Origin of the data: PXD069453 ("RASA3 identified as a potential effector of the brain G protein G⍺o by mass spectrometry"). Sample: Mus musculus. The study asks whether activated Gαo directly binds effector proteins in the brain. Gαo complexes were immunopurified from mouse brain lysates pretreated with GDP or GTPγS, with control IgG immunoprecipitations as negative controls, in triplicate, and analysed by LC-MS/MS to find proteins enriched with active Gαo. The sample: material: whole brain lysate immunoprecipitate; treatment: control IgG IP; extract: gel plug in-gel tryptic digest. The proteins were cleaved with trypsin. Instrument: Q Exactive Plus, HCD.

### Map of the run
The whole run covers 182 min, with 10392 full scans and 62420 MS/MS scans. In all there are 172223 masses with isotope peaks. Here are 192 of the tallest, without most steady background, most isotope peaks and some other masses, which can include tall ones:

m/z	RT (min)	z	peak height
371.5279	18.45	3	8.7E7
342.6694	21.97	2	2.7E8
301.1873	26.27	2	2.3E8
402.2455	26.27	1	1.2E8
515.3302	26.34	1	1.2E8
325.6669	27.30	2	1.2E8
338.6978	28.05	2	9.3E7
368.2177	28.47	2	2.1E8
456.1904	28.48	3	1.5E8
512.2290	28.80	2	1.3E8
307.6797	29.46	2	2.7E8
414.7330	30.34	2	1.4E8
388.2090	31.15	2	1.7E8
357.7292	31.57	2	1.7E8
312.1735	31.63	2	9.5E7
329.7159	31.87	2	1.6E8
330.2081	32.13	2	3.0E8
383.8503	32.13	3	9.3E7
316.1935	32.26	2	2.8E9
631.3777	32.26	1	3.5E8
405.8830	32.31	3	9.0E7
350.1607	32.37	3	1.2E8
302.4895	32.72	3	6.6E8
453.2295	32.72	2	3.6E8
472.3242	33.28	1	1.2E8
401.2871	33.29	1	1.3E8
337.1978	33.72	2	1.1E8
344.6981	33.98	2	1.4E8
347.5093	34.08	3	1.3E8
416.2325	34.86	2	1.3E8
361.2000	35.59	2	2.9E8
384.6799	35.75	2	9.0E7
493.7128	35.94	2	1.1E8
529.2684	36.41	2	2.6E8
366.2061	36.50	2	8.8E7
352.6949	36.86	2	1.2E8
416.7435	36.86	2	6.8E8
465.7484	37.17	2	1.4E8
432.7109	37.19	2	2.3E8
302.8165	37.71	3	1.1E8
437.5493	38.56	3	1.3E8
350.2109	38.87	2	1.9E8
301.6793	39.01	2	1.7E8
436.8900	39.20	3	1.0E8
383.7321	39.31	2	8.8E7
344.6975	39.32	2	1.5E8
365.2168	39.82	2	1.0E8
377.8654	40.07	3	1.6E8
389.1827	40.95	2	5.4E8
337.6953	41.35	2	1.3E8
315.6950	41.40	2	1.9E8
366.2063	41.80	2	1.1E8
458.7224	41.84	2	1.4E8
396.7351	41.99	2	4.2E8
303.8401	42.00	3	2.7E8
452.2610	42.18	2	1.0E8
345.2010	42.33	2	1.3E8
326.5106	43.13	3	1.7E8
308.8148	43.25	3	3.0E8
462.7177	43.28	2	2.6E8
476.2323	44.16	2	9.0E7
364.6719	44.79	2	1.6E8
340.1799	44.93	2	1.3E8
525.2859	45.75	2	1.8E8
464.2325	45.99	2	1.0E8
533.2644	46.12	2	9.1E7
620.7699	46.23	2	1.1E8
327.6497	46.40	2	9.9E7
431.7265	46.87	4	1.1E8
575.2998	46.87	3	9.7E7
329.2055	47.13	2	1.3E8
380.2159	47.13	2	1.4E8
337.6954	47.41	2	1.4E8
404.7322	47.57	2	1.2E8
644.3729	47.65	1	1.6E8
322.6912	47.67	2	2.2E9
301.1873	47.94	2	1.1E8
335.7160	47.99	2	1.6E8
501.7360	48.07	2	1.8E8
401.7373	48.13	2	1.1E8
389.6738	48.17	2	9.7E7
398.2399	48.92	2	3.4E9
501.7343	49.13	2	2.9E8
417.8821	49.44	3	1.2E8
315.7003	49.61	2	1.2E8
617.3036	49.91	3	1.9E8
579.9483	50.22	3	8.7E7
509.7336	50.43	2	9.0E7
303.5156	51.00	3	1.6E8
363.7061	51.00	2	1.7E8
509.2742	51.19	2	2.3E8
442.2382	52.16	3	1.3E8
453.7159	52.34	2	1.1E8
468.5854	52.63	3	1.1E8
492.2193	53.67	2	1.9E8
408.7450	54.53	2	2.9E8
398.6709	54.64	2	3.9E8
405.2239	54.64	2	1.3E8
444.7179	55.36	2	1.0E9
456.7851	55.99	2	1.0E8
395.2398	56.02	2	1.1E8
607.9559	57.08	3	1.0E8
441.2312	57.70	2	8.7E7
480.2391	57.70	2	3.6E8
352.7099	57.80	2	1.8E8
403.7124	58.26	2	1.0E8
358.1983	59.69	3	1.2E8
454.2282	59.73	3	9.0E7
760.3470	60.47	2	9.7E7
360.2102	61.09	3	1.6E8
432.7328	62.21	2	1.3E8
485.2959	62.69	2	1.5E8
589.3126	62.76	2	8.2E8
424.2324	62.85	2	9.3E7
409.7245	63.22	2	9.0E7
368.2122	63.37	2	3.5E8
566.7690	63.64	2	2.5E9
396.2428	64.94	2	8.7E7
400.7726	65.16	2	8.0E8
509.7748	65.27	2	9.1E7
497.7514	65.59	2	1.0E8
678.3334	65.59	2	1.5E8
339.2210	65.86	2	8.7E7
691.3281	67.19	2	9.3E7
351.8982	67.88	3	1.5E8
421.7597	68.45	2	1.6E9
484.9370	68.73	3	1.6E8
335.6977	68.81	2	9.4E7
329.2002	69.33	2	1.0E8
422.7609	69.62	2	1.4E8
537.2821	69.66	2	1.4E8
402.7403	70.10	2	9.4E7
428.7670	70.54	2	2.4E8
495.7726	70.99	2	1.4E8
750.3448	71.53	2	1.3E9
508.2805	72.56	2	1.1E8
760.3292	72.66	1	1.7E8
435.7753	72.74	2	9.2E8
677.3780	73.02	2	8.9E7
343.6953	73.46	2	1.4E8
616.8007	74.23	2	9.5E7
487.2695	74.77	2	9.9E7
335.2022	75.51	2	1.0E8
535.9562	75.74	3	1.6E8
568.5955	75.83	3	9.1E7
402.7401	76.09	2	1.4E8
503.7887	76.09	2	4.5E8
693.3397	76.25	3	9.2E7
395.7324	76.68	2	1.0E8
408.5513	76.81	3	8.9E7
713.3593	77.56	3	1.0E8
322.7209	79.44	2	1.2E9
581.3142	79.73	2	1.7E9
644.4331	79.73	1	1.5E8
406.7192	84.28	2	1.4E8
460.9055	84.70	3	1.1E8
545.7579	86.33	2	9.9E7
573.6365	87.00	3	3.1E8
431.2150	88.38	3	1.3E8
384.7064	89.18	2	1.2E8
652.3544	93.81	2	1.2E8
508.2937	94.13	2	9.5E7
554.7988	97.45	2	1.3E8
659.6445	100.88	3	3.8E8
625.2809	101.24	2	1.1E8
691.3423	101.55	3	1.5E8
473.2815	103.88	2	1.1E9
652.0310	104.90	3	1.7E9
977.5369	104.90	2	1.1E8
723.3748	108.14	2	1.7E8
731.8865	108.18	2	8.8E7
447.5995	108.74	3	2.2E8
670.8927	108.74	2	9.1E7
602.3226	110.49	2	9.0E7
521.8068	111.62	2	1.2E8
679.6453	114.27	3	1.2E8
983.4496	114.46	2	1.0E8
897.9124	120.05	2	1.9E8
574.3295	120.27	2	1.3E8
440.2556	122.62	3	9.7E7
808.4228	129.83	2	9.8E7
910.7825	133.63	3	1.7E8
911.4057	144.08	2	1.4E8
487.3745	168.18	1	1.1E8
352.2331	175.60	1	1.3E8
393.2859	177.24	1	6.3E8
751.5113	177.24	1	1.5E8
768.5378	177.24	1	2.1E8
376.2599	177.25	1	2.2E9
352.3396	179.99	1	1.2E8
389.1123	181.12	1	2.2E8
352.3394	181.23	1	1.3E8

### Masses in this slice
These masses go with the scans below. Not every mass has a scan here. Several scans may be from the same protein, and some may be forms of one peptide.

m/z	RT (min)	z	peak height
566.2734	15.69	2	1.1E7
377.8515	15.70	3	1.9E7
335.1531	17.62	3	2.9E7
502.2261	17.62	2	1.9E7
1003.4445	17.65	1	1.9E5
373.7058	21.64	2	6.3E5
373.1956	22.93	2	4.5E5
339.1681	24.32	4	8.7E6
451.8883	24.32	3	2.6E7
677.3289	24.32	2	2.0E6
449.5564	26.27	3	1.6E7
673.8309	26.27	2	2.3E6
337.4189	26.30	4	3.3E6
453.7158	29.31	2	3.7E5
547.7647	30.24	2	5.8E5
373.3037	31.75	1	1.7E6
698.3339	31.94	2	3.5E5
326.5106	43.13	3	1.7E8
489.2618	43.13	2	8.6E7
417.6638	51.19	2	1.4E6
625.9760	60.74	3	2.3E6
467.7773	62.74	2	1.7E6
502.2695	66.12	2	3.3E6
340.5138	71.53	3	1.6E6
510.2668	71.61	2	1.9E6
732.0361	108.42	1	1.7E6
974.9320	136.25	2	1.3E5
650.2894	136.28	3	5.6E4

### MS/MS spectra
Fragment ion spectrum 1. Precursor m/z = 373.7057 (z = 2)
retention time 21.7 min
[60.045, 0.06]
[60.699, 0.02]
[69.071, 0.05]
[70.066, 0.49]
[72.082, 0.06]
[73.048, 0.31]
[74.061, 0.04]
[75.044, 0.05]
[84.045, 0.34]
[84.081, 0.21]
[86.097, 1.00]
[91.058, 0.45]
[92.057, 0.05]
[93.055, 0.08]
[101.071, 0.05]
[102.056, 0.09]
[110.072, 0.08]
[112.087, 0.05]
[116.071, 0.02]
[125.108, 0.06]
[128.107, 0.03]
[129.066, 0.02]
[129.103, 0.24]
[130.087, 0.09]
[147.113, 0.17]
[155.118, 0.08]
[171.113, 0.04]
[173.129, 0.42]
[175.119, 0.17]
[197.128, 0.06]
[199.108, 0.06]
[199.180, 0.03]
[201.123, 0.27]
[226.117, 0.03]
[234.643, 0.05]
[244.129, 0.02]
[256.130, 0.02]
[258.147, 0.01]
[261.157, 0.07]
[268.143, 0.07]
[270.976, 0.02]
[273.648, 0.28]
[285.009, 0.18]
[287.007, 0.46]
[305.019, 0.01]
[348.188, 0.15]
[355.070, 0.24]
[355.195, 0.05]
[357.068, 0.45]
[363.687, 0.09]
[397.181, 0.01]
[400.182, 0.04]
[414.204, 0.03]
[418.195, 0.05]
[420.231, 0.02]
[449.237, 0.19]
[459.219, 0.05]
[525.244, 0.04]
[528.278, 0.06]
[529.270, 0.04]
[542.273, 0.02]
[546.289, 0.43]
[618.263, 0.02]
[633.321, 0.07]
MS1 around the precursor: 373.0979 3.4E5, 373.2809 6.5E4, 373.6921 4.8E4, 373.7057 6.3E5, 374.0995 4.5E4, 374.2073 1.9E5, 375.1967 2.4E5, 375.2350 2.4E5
Assignments: y1 (147.113) | y2 (261.157) | y3 (348.188) | y4 (449.237) | y5 (546.289) | y5^2 (273.648) | y6 (633.321) | b2 (201.123) | y1-H2O (129.103) | y1-NH3 (130.087) | y2-NH3 (244.129) | y5-H2O (528.278) | a2 (173.129) | internal-PT-CO (171.113) | internal-PT (199.108) | internal-PTSN (400.182) | immonium S (60.045) | immonium P (70.066) | immonium T (74.061) | immonium K-NH3 (84.081) | immonium L/I (86.097)
Ranking:
* LSPTSNK (0.99)
Source protein: Tight junction protein 2 (Tjp2, Q9Z0U1)

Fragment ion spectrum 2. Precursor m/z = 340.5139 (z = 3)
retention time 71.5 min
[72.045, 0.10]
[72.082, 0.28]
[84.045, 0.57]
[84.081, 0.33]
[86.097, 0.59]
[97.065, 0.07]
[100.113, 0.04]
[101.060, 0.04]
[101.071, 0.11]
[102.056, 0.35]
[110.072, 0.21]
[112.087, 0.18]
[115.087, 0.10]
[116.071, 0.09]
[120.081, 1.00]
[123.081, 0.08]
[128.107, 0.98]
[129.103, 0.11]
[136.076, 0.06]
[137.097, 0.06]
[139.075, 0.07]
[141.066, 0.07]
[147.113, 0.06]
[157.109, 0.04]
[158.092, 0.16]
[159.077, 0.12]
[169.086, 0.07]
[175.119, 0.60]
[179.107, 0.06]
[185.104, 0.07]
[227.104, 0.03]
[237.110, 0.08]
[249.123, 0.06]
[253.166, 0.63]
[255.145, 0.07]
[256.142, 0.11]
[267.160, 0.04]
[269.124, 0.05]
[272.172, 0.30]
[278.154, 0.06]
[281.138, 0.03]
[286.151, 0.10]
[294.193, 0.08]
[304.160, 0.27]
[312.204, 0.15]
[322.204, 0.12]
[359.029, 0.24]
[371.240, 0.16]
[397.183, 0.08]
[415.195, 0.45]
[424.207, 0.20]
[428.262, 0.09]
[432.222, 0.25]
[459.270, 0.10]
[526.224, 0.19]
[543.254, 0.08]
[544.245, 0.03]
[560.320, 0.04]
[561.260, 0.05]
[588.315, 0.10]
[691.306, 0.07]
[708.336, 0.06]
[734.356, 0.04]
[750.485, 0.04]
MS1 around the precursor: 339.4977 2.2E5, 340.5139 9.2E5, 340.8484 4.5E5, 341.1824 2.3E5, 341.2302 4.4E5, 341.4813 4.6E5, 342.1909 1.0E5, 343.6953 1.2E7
Assignments: y1 (175.119) | y2 (304.160) | y3 (432.222) | y4 (561.260) | y4^2 (281.138) | y5 (708.336) | b2 (312.204) | b3 (459.270) | b4 (588.315) | y1-H2O (157.109) | y1-NH3 (158.092) | y2-H2O (286.151) | y3-NH3 (415.195) | y4-H2O (543.254) | y4-NH3 (544.245) | y5-NH3 (691.306) | y6-NH3^2 (424.207) | b2-H2O (294.193) | a1 (128.107) | a4 (560.320) | immonium E-H2O (84.045) | immonium L/I (86.097) | immonium Q (101.071) | immonium E (102.056) | immonium R-NH3 (112.087) | immonium F (120.081)
Ranking:
* (+42.01)-LRFEQER (0.85)
Source protein: Drebrin (Dbn1, Q9QXS6) (or a close relative)

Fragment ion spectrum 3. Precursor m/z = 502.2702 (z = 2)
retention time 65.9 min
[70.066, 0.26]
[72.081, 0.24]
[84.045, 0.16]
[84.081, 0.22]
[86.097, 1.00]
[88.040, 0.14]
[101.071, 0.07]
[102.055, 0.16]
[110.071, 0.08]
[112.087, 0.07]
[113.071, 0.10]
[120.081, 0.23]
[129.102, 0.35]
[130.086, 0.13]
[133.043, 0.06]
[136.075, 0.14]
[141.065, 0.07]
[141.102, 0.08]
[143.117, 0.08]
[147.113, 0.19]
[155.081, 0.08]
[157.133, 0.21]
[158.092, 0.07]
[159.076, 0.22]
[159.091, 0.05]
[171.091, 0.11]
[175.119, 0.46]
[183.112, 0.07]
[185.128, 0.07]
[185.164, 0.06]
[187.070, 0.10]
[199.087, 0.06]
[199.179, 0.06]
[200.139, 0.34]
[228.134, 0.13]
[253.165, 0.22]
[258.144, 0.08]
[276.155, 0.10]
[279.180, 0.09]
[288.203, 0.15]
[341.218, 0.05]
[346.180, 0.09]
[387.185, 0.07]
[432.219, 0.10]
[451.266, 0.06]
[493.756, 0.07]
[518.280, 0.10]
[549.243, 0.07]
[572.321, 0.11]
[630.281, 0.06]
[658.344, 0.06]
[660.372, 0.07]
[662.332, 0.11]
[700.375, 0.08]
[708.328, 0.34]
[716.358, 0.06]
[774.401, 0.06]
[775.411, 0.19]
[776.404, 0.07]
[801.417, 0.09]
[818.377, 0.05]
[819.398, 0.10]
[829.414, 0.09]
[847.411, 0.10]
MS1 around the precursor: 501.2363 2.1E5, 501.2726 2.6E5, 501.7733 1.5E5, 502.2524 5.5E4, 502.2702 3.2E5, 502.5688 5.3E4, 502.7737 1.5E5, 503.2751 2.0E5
Against scan 2, the neutral mass is about 15.99 Da lighter. The peaks in common include scan 2's y1, y3 and y5. Moved by the same mass: scan 2's b4 to 572.321.
Assignments: y1 (175.119) | y3 (432.219) | y5 (708.328) | b4 (572.321) | b5 (700.375) | b6 (829.414) | y1-NH3 (158.092) | y6-NH3 (847.411) | b2-NH3 (279.180) | prec-NH3^2 (493.756) | immonium E-H2O (84.045) | immonium L/I (86.097) | immonium Q (101.071) | immonium E (102.055) | immonium R-NH3 (112.087) | immonium F (120.081)
Ranking:
* (+26.02)-LRFEQER (0.75)
Source protein: Drebrin (Dbn1, Q9QXS6) (or a close relative), if the peptide is right

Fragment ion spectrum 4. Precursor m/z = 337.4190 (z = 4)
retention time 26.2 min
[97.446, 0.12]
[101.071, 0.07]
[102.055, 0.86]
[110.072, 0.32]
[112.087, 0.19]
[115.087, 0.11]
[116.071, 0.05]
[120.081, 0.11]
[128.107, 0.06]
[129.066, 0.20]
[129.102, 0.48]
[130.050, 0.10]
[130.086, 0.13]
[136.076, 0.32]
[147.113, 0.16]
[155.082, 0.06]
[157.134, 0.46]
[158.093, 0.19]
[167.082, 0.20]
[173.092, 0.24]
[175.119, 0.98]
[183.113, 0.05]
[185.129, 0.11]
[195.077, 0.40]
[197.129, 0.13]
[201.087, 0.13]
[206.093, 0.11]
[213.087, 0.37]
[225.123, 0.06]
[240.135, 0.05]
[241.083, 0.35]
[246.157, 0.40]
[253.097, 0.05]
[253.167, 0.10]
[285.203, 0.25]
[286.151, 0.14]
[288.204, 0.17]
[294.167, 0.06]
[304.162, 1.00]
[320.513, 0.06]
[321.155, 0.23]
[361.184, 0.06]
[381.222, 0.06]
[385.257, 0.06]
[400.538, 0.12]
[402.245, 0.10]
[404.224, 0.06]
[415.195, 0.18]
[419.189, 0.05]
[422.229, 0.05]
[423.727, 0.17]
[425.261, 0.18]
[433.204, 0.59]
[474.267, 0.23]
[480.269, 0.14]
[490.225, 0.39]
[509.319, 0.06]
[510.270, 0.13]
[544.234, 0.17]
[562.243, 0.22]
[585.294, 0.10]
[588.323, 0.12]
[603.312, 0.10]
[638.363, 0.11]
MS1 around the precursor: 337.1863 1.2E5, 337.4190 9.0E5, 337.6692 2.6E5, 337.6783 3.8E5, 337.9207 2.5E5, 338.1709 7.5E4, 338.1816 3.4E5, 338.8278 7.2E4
Assignments: y1 (175.119) | y2 (304.162) | y3 (433.204) | y4 (562.243) | y6^2 (423.727) | y7^2 (480.269) | y7^3 (320.513) | y1-NH3 (158.093) | y2-H2O (286.151) | y3-H2O (415.195) | y4-H2O (544.234) | b2-H2O (241.083) | a1 (102.055) | immonium R-NH3 (112.087)
Ranking:
* EEELRKEEER (0.99)
Source protein: Drebrin (Dbn1, Q9QXS6)

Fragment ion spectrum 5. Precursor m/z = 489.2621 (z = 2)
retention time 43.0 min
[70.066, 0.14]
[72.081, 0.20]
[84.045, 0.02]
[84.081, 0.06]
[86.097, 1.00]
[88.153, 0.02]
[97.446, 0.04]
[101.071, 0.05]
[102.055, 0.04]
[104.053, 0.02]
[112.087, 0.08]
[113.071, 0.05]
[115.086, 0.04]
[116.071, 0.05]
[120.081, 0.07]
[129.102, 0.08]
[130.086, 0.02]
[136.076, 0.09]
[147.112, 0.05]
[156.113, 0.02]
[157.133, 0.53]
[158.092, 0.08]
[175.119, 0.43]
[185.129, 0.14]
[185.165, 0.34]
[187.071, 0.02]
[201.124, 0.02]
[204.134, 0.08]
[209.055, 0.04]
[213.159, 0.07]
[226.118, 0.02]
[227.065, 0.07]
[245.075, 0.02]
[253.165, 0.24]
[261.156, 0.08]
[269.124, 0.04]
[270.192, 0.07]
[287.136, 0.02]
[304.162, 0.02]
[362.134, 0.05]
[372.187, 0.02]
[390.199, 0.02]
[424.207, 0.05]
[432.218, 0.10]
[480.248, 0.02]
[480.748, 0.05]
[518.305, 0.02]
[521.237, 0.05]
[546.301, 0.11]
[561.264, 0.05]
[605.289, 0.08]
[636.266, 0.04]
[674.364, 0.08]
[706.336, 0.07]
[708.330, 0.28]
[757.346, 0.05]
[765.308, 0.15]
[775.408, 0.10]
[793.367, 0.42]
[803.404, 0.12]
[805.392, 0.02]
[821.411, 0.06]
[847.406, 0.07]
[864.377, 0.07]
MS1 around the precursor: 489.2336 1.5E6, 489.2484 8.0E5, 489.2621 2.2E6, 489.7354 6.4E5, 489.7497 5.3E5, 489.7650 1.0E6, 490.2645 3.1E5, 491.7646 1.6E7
Relative to scan 2, the neutral mass is about 42.01 Da lighter. Recurring here: scan 2's y1, y2, y3, y4 and y5. Shifted by that mass: scan 2's b2 to 270.192, b4 to 546.301.
Assignments: y1 (175.119) | y2 (304.162) | y3 (432.218) | y4 (561.264) | y5 (708.330) | b2 (270.192) | b4 (546.301) | b5 (674.364) | b6 (803.404) | y1-NH3 (158.092) | y2-NH3 (287.136) | y6-NH3 (847.406) | y6-NH3^2 (424.207) | b2-NH3 (253.165) | a4 (518.305) | a6 (775.408) | prec-H2O^2 (480.248) | prec-NH3^2 (480.748) | immonium E-H2O (84.045) | immonium L/I (86.097) | immonium Q (101.071) | immonium E (102.055) | immonium R-NH3 (112.087) | immonium F (120.081)
Ranking:
* LRFEQER (0.99)
Source protein: Drebrin (Dbn1, Q9QXS6) (or a close relative)

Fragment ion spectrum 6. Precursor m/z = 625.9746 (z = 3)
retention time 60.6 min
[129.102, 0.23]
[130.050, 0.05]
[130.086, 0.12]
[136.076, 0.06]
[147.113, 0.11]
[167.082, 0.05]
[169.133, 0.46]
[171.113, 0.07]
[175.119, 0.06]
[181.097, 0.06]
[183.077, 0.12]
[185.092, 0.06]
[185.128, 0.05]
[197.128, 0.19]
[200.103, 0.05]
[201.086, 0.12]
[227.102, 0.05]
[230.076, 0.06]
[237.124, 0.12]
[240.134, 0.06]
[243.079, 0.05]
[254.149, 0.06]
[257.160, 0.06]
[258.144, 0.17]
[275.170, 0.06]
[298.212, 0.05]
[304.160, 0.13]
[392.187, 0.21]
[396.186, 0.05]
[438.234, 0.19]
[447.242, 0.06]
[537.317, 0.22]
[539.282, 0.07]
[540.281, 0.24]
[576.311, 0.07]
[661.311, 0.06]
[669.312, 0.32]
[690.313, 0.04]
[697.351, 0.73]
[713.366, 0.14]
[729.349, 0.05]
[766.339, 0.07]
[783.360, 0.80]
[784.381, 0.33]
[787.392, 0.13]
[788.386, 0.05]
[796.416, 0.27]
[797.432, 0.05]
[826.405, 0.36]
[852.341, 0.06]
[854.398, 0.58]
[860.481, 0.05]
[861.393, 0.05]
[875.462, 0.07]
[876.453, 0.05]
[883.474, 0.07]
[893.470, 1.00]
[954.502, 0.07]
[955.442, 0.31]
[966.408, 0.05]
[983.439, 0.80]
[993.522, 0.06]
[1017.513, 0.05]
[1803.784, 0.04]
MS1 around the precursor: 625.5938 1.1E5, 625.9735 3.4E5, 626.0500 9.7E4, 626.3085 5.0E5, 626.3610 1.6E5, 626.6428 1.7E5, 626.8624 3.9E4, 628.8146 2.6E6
Assignments: y1 (147.113) | y2 (275.170) | y3 (438.234) | y4 (539.282) | y6 (697.351) | y7 (796.416) | y8 (893.470) | y8^2 (447.242) | b4 (540.281) | b5 (669.312) | b6 (783.360) | b6^2 (392.187) | b7 (854.398) | b8 (983.439) | y1-H2O (129.102) | y1-NH3 (130.086) | y2-H2O (257.160) | y2-NH3 (258.144) | y8-H2O (875.462) | y8-NH3 (876.453) | b6-NH3 (766.339) | b8-NH3 (966.408) | a7 (826.405) | a8 (955.442) | internal-PV-CO (169.133) | internal-AE-H2O (183.077) | internal-PV (197.128) | internal-AE (201.086) | internal-EP (227.102) | internal-PVG (254.149) | immonium Y (136.076)
Ranking:
* (+26.02)-LREDENAEPVGTTYQK (0.80)
Source protein: Drebrin (Dbn1, Q9QXS6), if the peptide is right

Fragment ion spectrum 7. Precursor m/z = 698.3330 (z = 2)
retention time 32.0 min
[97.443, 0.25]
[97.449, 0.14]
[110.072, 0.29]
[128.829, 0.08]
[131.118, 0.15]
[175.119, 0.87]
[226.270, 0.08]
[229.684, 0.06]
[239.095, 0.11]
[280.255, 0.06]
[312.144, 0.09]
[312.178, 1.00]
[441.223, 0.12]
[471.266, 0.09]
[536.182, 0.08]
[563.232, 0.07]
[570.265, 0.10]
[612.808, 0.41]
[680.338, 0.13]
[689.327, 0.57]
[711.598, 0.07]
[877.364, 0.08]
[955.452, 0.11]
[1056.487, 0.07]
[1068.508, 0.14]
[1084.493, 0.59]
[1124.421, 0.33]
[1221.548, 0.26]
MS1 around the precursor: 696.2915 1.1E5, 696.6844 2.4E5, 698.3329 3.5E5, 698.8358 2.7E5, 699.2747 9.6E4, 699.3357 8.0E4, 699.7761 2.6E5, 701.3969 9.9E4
Assignments: y1 (175.119) | y2 (312.178) | y3 (441.223) | y4 (570.265) | y8 (1068.508) | y9^2 (612.808) | b7 (955.452) | b8 (1084.493) | b9 (1221.548) | prec-H2O^2 (689.327) | immonium H (110.072)
Ranking:
* (+42.01)-EREQQIEEHR (0.70)
Source protein: Drebrin (Dbn1, Q9QXS6), if the peptide is right

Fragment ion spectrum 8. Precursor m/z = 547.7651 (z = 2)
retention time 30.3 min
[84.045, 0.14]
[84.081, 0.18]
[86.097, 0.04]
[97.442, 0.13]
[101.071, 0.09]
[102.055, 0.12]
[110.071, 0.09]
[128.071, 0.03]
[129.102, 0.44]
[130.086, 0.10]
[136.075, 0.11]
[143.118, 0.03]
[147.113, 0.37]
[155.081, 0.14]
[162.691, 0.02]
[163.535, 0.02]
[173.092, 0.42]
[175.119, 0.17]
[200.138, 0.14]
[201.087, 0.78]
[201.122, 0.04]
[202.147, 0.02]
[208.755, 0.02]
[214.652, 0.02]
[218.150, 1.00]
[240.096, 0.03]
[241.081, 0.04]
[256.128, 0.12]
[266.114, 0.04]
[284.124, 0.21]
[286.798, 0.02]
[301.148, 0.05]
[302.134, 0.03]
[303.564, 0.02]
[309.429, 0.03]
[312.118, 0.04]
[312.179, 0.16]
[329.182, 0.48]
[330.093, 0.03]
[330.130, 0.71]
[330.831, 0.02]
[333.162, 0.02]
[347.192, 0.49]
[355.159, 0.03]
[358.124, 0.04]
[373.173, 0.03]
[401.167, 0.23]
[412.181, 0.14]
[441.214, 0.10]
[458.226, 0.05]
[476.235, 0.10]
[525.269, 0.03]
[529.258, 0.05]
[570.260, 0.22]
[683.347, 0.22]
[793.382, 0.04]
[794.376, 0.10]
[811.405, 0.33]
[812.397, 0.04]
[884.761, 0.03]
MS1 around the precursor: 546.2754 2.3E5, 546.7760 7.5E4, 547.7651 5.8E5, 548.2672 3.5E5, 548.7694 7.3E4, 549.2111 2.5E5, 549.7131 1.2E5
Assignments: y1 (175.119) | y2 (312.179) | y3 (441.214) | y4 (570.260) | y5 (683.347) | y6 (811.405) | b2 (284.124) | b3 (412.181) | b4 (525.269) | y6-NH3 (794.376) | b2-H2O (266.114) | a1 (128.071) | a2 (256.128) | immonium E-H2O (84.045) | immonium L/I (86.097) | immonium Q (101.071) | immonium E (102.055) | immonium H (110.071)
Ranking:
* (+26.02)-EQQIEEHR (0.65)
Source protein: Drebrin (Dbn1, Q9QXS6), if the peptide is right

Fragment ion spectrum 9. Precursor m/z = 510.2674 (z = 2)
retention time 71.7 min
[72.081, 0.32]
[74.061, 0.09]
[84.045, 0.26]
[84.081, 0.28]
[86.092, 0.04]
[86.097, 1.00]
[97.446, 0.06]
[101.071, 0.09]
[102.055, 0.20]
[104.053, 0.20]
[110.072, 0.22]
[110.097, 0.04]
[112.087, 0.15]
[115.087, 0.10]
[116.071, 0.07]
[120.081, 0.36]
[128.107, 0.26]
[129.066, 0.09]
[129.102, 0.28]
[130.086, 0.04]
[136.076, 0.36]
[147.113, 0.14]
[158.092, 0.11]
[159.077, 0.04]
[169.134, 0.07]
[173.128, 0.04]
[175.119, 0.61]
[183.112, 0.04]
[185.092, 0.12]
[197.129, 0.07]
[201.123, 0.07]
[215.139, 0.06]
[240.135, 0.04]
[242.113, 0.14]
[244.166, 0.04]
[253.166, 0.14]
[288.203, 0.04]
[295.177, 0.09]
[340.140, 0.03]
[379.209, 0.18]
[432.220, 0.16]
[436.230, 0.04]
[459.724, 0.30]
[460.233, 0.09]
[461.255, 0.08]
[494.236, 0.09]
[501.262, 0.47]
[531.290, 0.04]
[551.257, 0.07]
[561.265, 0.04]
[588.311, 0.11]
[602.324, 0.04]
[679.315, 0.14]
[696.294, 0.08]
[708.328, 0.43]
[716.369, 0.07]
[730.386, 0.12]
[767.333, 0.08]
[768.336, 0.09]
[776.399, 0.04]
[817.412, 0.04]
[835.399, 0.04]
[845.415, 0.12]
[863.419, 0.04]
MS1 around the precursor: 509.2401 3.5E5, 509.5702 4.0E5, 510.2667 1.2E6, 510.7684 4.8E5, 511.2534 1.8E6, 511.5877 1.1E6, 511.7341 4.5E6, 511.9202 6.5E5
The same neutral mass as scan 2, in a different charge state and at about the same time. Shared peaks include that scan's b4, y1, y3, y4 and y5.
Assignments: y1 (175.119) | y3 (432.220) | y4 (561.265) | y5 (708.328) | b4 (588.311) | b5 (716.369) | b6 (845.415) | y1-NH3 (158.092) | b2-NH3 (295.177) | a1 (128.107) | prec-H2O^2 (501.262) | immonium E-H2O (84.045) | immonium L/I (86.097) | immonium Q (101.071) | immonium E (102.055) | immonium R-NH3 (112.087) | immonium F (120.081)
Ranking:
* (+42.01)-LRFEQER (0.65)
Source protein: Drebrin (Dbn1, Q9QXS6) (or a close relative), if the peptide is right

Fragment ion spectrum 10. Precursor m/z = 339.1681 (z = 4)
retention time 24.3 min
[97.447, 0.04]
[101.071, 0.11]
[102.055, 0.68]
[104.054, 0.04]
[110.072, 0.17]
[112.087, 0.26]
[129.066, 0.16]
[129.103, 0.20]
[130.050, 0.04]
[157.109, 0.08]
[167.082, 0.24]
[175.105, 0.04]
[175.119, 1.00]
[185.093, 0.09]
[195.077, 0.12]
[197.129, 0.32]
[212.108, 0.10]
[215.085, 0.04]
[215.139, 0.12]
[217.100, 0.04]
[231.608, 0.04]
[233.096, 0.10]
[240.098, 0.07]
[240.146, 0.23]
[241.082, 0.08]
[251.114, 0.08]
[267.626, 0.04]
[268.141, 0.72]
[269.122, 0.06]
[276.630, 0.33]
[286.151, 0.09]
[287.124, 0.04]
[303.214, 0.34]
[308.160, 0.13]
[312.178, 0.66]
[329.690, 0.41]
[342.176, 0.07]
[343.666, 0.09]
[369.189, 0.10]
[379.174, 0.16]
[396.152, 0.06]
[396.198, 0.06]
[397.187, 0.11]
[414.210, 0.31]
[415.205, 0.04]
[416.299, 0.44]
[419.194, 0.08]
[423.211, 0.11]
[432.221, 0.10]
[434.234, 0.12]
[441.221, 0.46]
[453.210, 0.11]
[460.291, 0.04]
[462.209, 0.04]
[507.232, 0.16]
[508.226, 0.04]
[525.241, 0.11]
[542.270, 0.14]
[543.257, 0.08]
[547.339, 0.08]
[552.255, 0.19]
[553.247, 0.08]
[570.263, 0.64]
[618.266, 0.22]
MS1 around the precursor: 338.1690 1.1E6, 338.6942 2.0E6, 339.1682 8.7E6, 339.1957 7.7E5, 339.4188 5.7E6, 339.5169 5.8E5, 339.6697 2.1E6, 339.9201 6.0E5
Assignments: y1 (175.119) | y2 (312.178) | y3 (441.221) | y4 (570.263) | y5^2 (342.176) | b2 (286.151) | b4 (543.257) | y1-H2O (157.109) | y3-H2O (423.211) | y3-H2O^2 (212.108) | y4-H2O (552.255) | y4-H2O^2 (276.630) | b2-H2O (268.141) | b2-NH3 (269.122) | b3-H2O (397.187) | b4-H2O (525.241) | a1 (102.055) | internal-EEH (396.152) | internal-REQ-H2O (396.198) | internal-REQ (414.210) | internal-REQQ (542.270) | immonium Q (101.071) | immonium H (110.072) | immonium R-NH3 (112.087)
Ranking:
* EREQQIEEHR (0.98)
Source protein: Drebrin (Dbn1, Q9QXS6)

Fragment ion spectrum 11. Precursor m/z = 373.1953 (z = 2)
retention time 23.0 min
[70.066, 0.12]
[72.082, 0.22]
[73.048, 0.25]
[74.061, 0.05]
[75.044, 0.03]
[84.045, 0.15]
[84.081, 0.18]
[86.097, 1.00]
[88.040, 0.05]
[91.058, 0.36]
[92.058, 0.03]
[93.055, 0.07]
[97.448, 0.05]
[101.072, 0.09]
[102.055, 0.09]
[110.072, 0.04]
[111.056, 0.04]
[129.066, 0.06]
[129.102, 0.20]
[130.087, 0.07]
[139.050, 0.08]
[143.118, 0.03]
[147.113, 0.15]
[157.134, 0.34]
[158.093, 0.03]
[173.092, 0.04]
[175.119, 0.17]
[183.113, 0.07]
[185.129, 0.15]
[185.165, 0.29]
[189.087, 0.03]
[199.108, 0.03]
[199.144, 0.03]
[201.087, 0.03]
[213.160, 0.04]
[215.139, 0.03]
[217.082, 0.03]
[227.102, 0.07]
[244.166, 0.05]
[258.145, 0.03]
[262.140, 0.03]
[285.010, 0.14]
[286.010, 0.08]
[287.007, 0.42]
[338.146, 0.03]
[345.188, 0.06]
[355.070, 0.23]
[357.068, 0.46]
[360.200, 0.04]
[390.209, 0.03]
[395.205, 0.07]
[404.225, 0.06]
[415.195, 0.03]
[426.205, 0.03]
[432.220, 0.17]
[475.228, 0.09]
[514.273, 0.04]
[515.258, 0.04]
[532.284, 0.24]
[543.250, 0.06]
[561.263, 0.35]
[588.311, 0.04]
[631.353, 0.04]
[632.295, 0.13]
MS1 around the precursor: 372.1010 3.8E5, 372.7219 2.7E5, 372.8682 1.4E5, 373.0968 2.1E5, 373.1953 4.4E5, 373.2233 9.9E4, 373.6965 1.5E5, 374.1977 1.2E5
Assignments: y1 (175.119) | y4 (432.220) | y5 (561.263) | y6 (632.295) | b2 (185.129) | y1-NH3 (158.093) | y4-NH3 (415.195) | y5-H2O (543.250) | a2 (157.134) | immonium E-H2O (84.045) | immonium L/I (86.097) | immonium E (102.055)
Ranking:
* LAEGAER (0.95)
Source protein: Coatomer subunit beta' (Copb2, O55029) (or a close relative)

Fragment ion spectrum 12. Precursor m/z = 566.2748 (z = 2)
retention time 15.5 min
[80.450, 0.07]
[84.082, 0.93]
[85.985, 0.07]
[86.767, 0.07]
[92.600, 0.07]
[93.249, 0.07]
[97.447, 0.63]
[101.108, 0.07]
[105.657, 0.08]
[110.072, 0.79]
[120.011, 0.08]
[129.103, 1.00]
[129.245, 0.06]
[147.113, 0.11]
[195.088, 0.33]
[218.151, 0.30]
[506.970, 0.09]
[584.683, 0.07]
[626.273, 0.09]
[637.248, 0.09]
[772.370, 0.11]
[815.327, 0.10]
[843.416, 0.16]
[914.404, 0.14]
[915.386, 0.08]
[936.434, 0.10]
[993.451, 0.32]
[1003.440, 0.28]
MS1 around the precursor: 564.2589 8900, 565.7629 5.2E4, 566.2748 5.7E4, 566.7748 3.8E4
Assignments: y1 (147.113) | y2 (218.151) | y7 (772.370) | y8 (843.416) | y9 (1003.440) | b7 (815.327) | b8 (914.404) | y1-H2O (129.103) | a1 (101.108) | immonium K-NH3 (84.082) | immonium H (110.072)
Ranking:
* KC(+57.02)AC(+57.02)ASHVAK (0.99)
Source protein: Drebrin (Dbn1, Q9QXS6)

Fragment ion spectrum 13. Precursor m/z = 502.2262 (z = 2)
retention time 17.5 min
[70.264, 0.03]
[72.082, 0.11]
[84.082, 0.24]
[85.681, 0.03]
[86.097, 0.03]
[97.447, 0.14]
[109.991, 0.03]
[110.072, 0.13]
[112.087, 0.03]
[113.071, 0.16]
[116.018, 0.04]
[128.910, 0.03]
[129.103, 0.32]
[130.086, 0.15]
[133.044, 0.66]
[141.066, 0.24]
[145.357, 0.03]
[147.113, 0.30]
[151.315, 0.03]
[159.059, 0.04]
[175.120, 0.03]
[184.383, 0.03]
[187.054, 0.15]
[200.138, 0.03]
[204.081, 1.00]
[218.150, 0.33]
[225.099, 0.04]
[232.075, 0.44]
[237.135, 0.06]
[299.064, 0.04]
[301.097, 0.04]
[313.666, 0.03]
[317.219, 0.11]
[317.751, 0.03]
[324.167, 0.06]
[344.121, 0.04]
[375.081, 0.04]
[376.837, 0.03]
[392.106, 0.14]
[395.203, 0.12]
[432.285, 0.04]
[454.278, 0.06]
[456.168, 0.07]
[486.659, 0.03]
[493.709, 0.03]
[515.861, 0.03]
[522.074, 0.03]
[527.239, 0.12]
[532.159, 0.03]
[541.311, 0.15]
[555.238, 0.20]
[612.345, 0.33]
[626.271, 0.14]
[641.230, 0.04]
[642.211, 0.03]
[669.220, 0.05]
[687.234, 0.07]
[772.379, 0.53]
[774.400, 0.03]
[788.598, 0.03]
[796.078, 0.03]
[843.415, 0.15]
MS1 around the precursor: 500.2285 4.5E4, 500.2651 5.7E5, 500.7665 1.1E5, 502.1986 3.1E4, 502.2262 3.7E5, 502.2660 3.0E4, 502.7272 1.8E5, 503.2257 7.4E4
Against scan 12, the neutral mass is about 128.10 Da lighter. The peaks in common include scan 12's y1, y2, y7 and y8. Shifted by that mass: scan 12's b7 to 687.234 (b6 here).
Assignments: y1 (147.113) | y2 (218.150) | y3 (317.219) | y4 (454.278) | y5 (541.311) | y6 (612.345) | y7 (772.379) | y8 (843.415) | b2 (232.075) | b3 (392.106) | b6 (687.234) | b6^2 (344.121) | y1-H2O (129.103) | y1-NH3 (130.086) | y2-H2O (200.138) | b5-H2O (532.159) | b6-H2O (669.220) | a1 (133.044) | a2 (204.081) | prec-NH3^2 (493.709) | internal-SH (225.099) | internal-HV (237.135) | internal-SHV (324.167) | internal-ASHV (395.203) | internal-C(+57.02)ASH (456.168) | immonium V (72.082) | immonium K-NH3 (84.082) | immonium H (110.072)
Ranking:
* C(+57.02)AC(+57.02)ASHVAK (0.99)
Source protein: Drebrin (Dbn1, Q9QXS6)

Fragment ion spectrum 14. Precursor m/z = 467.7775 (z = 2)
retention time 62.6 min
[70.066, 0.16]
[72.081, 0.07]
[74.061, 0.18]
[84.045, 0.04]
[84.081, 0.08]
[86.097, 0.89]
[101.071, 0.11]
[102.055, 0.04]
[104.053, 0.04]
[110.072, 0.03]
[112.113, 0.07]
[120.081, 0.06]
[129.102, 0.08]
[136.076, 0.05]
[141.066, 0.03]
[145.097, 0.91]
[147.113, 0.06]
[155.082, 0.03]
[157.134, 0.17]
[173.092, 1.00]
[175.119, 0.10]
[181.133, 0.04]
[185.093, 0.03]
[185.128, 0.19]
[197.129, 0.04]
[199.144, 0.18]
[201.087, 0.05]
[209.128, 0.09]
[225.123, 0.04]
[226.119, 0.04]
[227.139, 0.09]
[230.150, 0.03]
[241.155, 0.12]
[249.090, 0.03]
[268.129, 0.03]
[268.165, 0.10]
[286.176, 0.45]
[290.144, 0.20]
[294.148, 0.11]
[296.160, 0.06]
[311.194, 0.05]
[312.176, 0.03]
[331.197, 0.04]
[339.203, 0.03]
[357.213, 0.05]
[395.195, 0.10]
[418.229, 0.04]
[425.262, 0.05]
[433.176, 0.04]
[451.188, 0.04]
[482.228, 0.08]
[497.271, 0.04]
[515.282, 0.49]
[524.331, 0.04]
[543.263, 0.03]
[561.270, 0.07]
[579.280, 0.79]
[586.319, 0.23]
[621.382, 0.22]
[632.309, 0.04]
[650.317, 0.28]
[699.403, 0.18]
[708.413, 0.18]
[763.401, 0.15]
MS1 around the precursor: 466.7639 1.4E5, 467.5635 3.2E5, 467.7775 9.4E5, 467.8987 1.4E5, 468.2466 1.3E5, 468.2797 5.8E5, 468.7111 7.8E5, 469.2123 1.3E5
Assignments: y1 (175.119) | y2 (312.176) | y3 (425.262) | y4 (524.331) | y5 (621.382) | y5^2 (311.194) | y6 (708.413) | b2 (227.139) | b2-H2O (209.128) | b3-H2O (296.160) | a1 (112.113) | a2 (199.144) | a3 (286.176) | immonium P (70.066) | immonium V (72.081) | immonium L/I (86.097) | immonium H (110.072)
Ranking:
* (+26.02)-LSSPVLHR (0.70)
Source protein: Drebrin (Dbn1, Q9QXS6), if the peptide is right

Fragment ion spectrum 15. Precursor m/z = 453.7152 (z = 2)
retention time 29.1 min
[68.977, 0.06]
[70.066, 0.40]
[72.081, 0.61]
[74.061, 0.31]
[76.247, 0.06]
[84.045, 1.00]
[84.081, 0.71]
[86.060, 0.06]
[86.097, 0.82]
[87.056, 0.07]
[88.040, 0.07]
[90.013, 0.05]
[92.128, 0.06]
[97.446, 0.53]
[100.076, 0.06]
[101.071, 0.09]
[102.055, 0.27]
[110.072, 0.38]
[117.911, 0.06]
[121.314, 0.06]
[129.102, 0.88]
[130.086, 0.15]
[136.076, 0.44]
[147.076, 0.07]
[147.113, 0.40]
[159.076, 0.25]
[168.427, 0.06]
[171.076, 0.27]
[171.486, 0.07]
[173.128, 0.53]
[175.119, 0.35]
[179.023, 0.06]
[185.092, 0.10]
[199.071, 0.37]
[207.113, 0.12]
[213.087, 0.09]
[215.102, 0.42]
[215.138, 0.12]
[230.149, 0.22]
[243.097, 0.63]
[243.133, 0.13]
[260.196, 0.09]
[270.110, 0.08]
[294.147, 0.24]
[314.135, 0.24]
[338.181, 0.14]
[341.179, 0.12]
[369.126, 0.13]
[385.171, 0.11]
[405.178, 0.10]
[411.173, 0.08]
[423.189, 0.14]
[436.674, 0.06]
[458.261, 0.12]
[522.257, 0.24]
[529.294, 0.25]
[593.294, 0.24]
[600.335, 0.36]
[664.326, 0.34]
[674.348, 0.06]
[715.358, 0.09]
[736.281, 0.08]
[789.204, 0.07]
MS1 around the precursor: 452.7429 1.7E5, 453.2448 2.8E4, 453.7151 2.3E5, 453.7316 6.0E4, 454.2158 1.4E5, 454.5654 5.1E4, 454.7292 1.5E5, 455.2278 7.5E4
Assignments: y1 (147.113) | y2 (294.147) | y3 (423.189) | y4 (522.257) | y5 (593.294) | y6 (664.326) | b2 (243.097) | b3 (314.135) | b4 (385.171) | y1-H2O (129.102) | y1-NH3 (130.086) | y2-CH4SO (230.149) | y3-H2O (405.178) | y4-CH4SO (458.261) | y5-CH4SO (529.294) | y6-CH4SO (600.335) | y7-CH4SO (715.358) | a1 (100.076) | a2 (215.102) | immonium V (72.081) | immonium T (74.061) | immonium E-H2O (84.045) | immonium K-NH3 (84.081) | immonium D (88.040) | immonium E (102.055)
Ranking:
* (+26.02)-TDAAVEM(+15.99)K (0.80)
Source protein: Drebrin (Dbn1, Q9QXS6), if the peptide is right

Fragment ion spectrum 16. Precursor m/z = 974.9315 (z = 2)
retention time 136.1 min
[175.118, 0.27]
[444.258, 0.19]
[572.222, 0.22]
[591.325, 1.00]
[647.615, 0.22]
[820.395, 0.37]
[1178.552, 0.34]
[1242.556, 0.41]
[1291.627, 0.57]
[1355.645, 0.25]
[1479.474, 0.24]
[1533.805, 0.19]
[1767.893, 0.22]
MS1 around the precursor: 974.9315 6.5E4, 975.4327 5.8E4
Assignments: y1 (175.118) | y4 (444.258) | y5 (591.325) | y8 (820.395) | y12 (1242.556) | y13 (1355.645) | y12-CH4SO (1178.552)
Ranking:
* YPDSMLGAM(+15.99)FGGDFPTAR (0.90)
Source protein: BTB/POZ domain-containing protein KCTD6 (Kctd6, Q8BNL5)

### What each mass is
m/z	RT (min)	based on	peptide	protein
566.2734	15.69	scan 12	KC(+57.02)AC(+57.02)ASHVAK	Dbn1
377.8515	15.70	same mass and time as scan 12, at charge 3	KC(+57.02)AC(+57.02)ASHVAK	Dbn1
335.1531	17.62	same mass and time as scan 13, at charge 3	C(+57.02)AC(+57.02)ASHVAK	Dbn1
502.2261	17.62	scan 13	C(+57.02)AC(+57.02)ASHVAK	Dbn1
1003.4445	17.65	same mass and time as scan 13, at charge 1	C(+57.02)AC(+57.02)ASHVAK	Dbn1
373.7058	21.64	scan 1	LSPTSNK	Tjp2
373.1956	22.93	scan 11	LAEGAER	Copb2 (or a close relative)
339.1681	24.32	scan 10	EREQQIEEHR	Dbn1
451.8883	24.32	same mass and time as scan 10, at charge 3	EREQQIEEHR	Dbn1
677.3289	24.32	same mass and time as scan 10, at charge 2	EREQQIEEHR	Dbn1
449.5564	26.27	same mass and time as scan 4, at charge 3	EEELRKEEER	Dbn1
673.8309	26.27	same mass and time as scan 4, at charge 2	EEELRKEEER	Dbn1
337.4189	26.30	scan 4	EEELRKEEER	Dbn1
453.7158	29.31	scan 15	(+26.02)-TDAAVEM(+15.99)K (uncertain)	Dbn1, if the peptide is right
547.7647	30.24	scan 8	(+26.02)-EQQIEEHR (uncertain)	Dbn1, if the peptide is right
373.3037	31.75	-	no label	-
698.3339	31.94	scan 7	(+42.01)-EREQQIEEHR (uncertain)	Dbn1, if the peptide is right
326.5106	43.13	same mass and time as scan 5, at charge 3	LRFEQER	Dbn1 (or a close relative)
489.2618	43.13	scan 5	LRFEQER	Dbn1 (or a close relative)
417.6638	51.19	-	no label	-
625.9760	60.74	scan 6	(+26.02)-LREDENAEPVGTTYQK (uncertain)	Dbn1, if the peptide is right
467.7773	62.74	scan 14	(+26.02)-LSSPVLHR (uncertain)	Dbn1, if the peptide is right
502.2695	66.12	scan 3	(+26.02)-LRFEQER (uncertain)	Dbn1 (or a close relative), if the peptide is right
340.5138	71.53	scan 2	(+42.01)-LRFEQER	Dbn1 (or a close relative)
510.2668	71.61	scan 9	(+42.01)-LRFEQER (uncertain)	Dbn1 (or a close relative), if the peptide is right
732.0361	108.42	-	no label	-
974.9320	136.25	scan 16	YPDSMLGAM(+15.99)FGGDFPTAR	Kctd6
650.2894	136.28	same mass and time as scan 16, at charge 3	YPDSMLGAM(+15.99)FGGDFPTAR	Kctd6

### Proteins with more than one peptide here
- Scans 2, 4, 5, 10, 12 and 13: 5 peptides of Drebrin (Dbn1, Q9QXS6). These scans cover residues 95-104, 187-196, 204-210 and 227-236 of its 706 residues. 1 of the peptides could also come from a close relative. Scans 3, 6, 7, 8, 9, 14 and 15 may belong here too.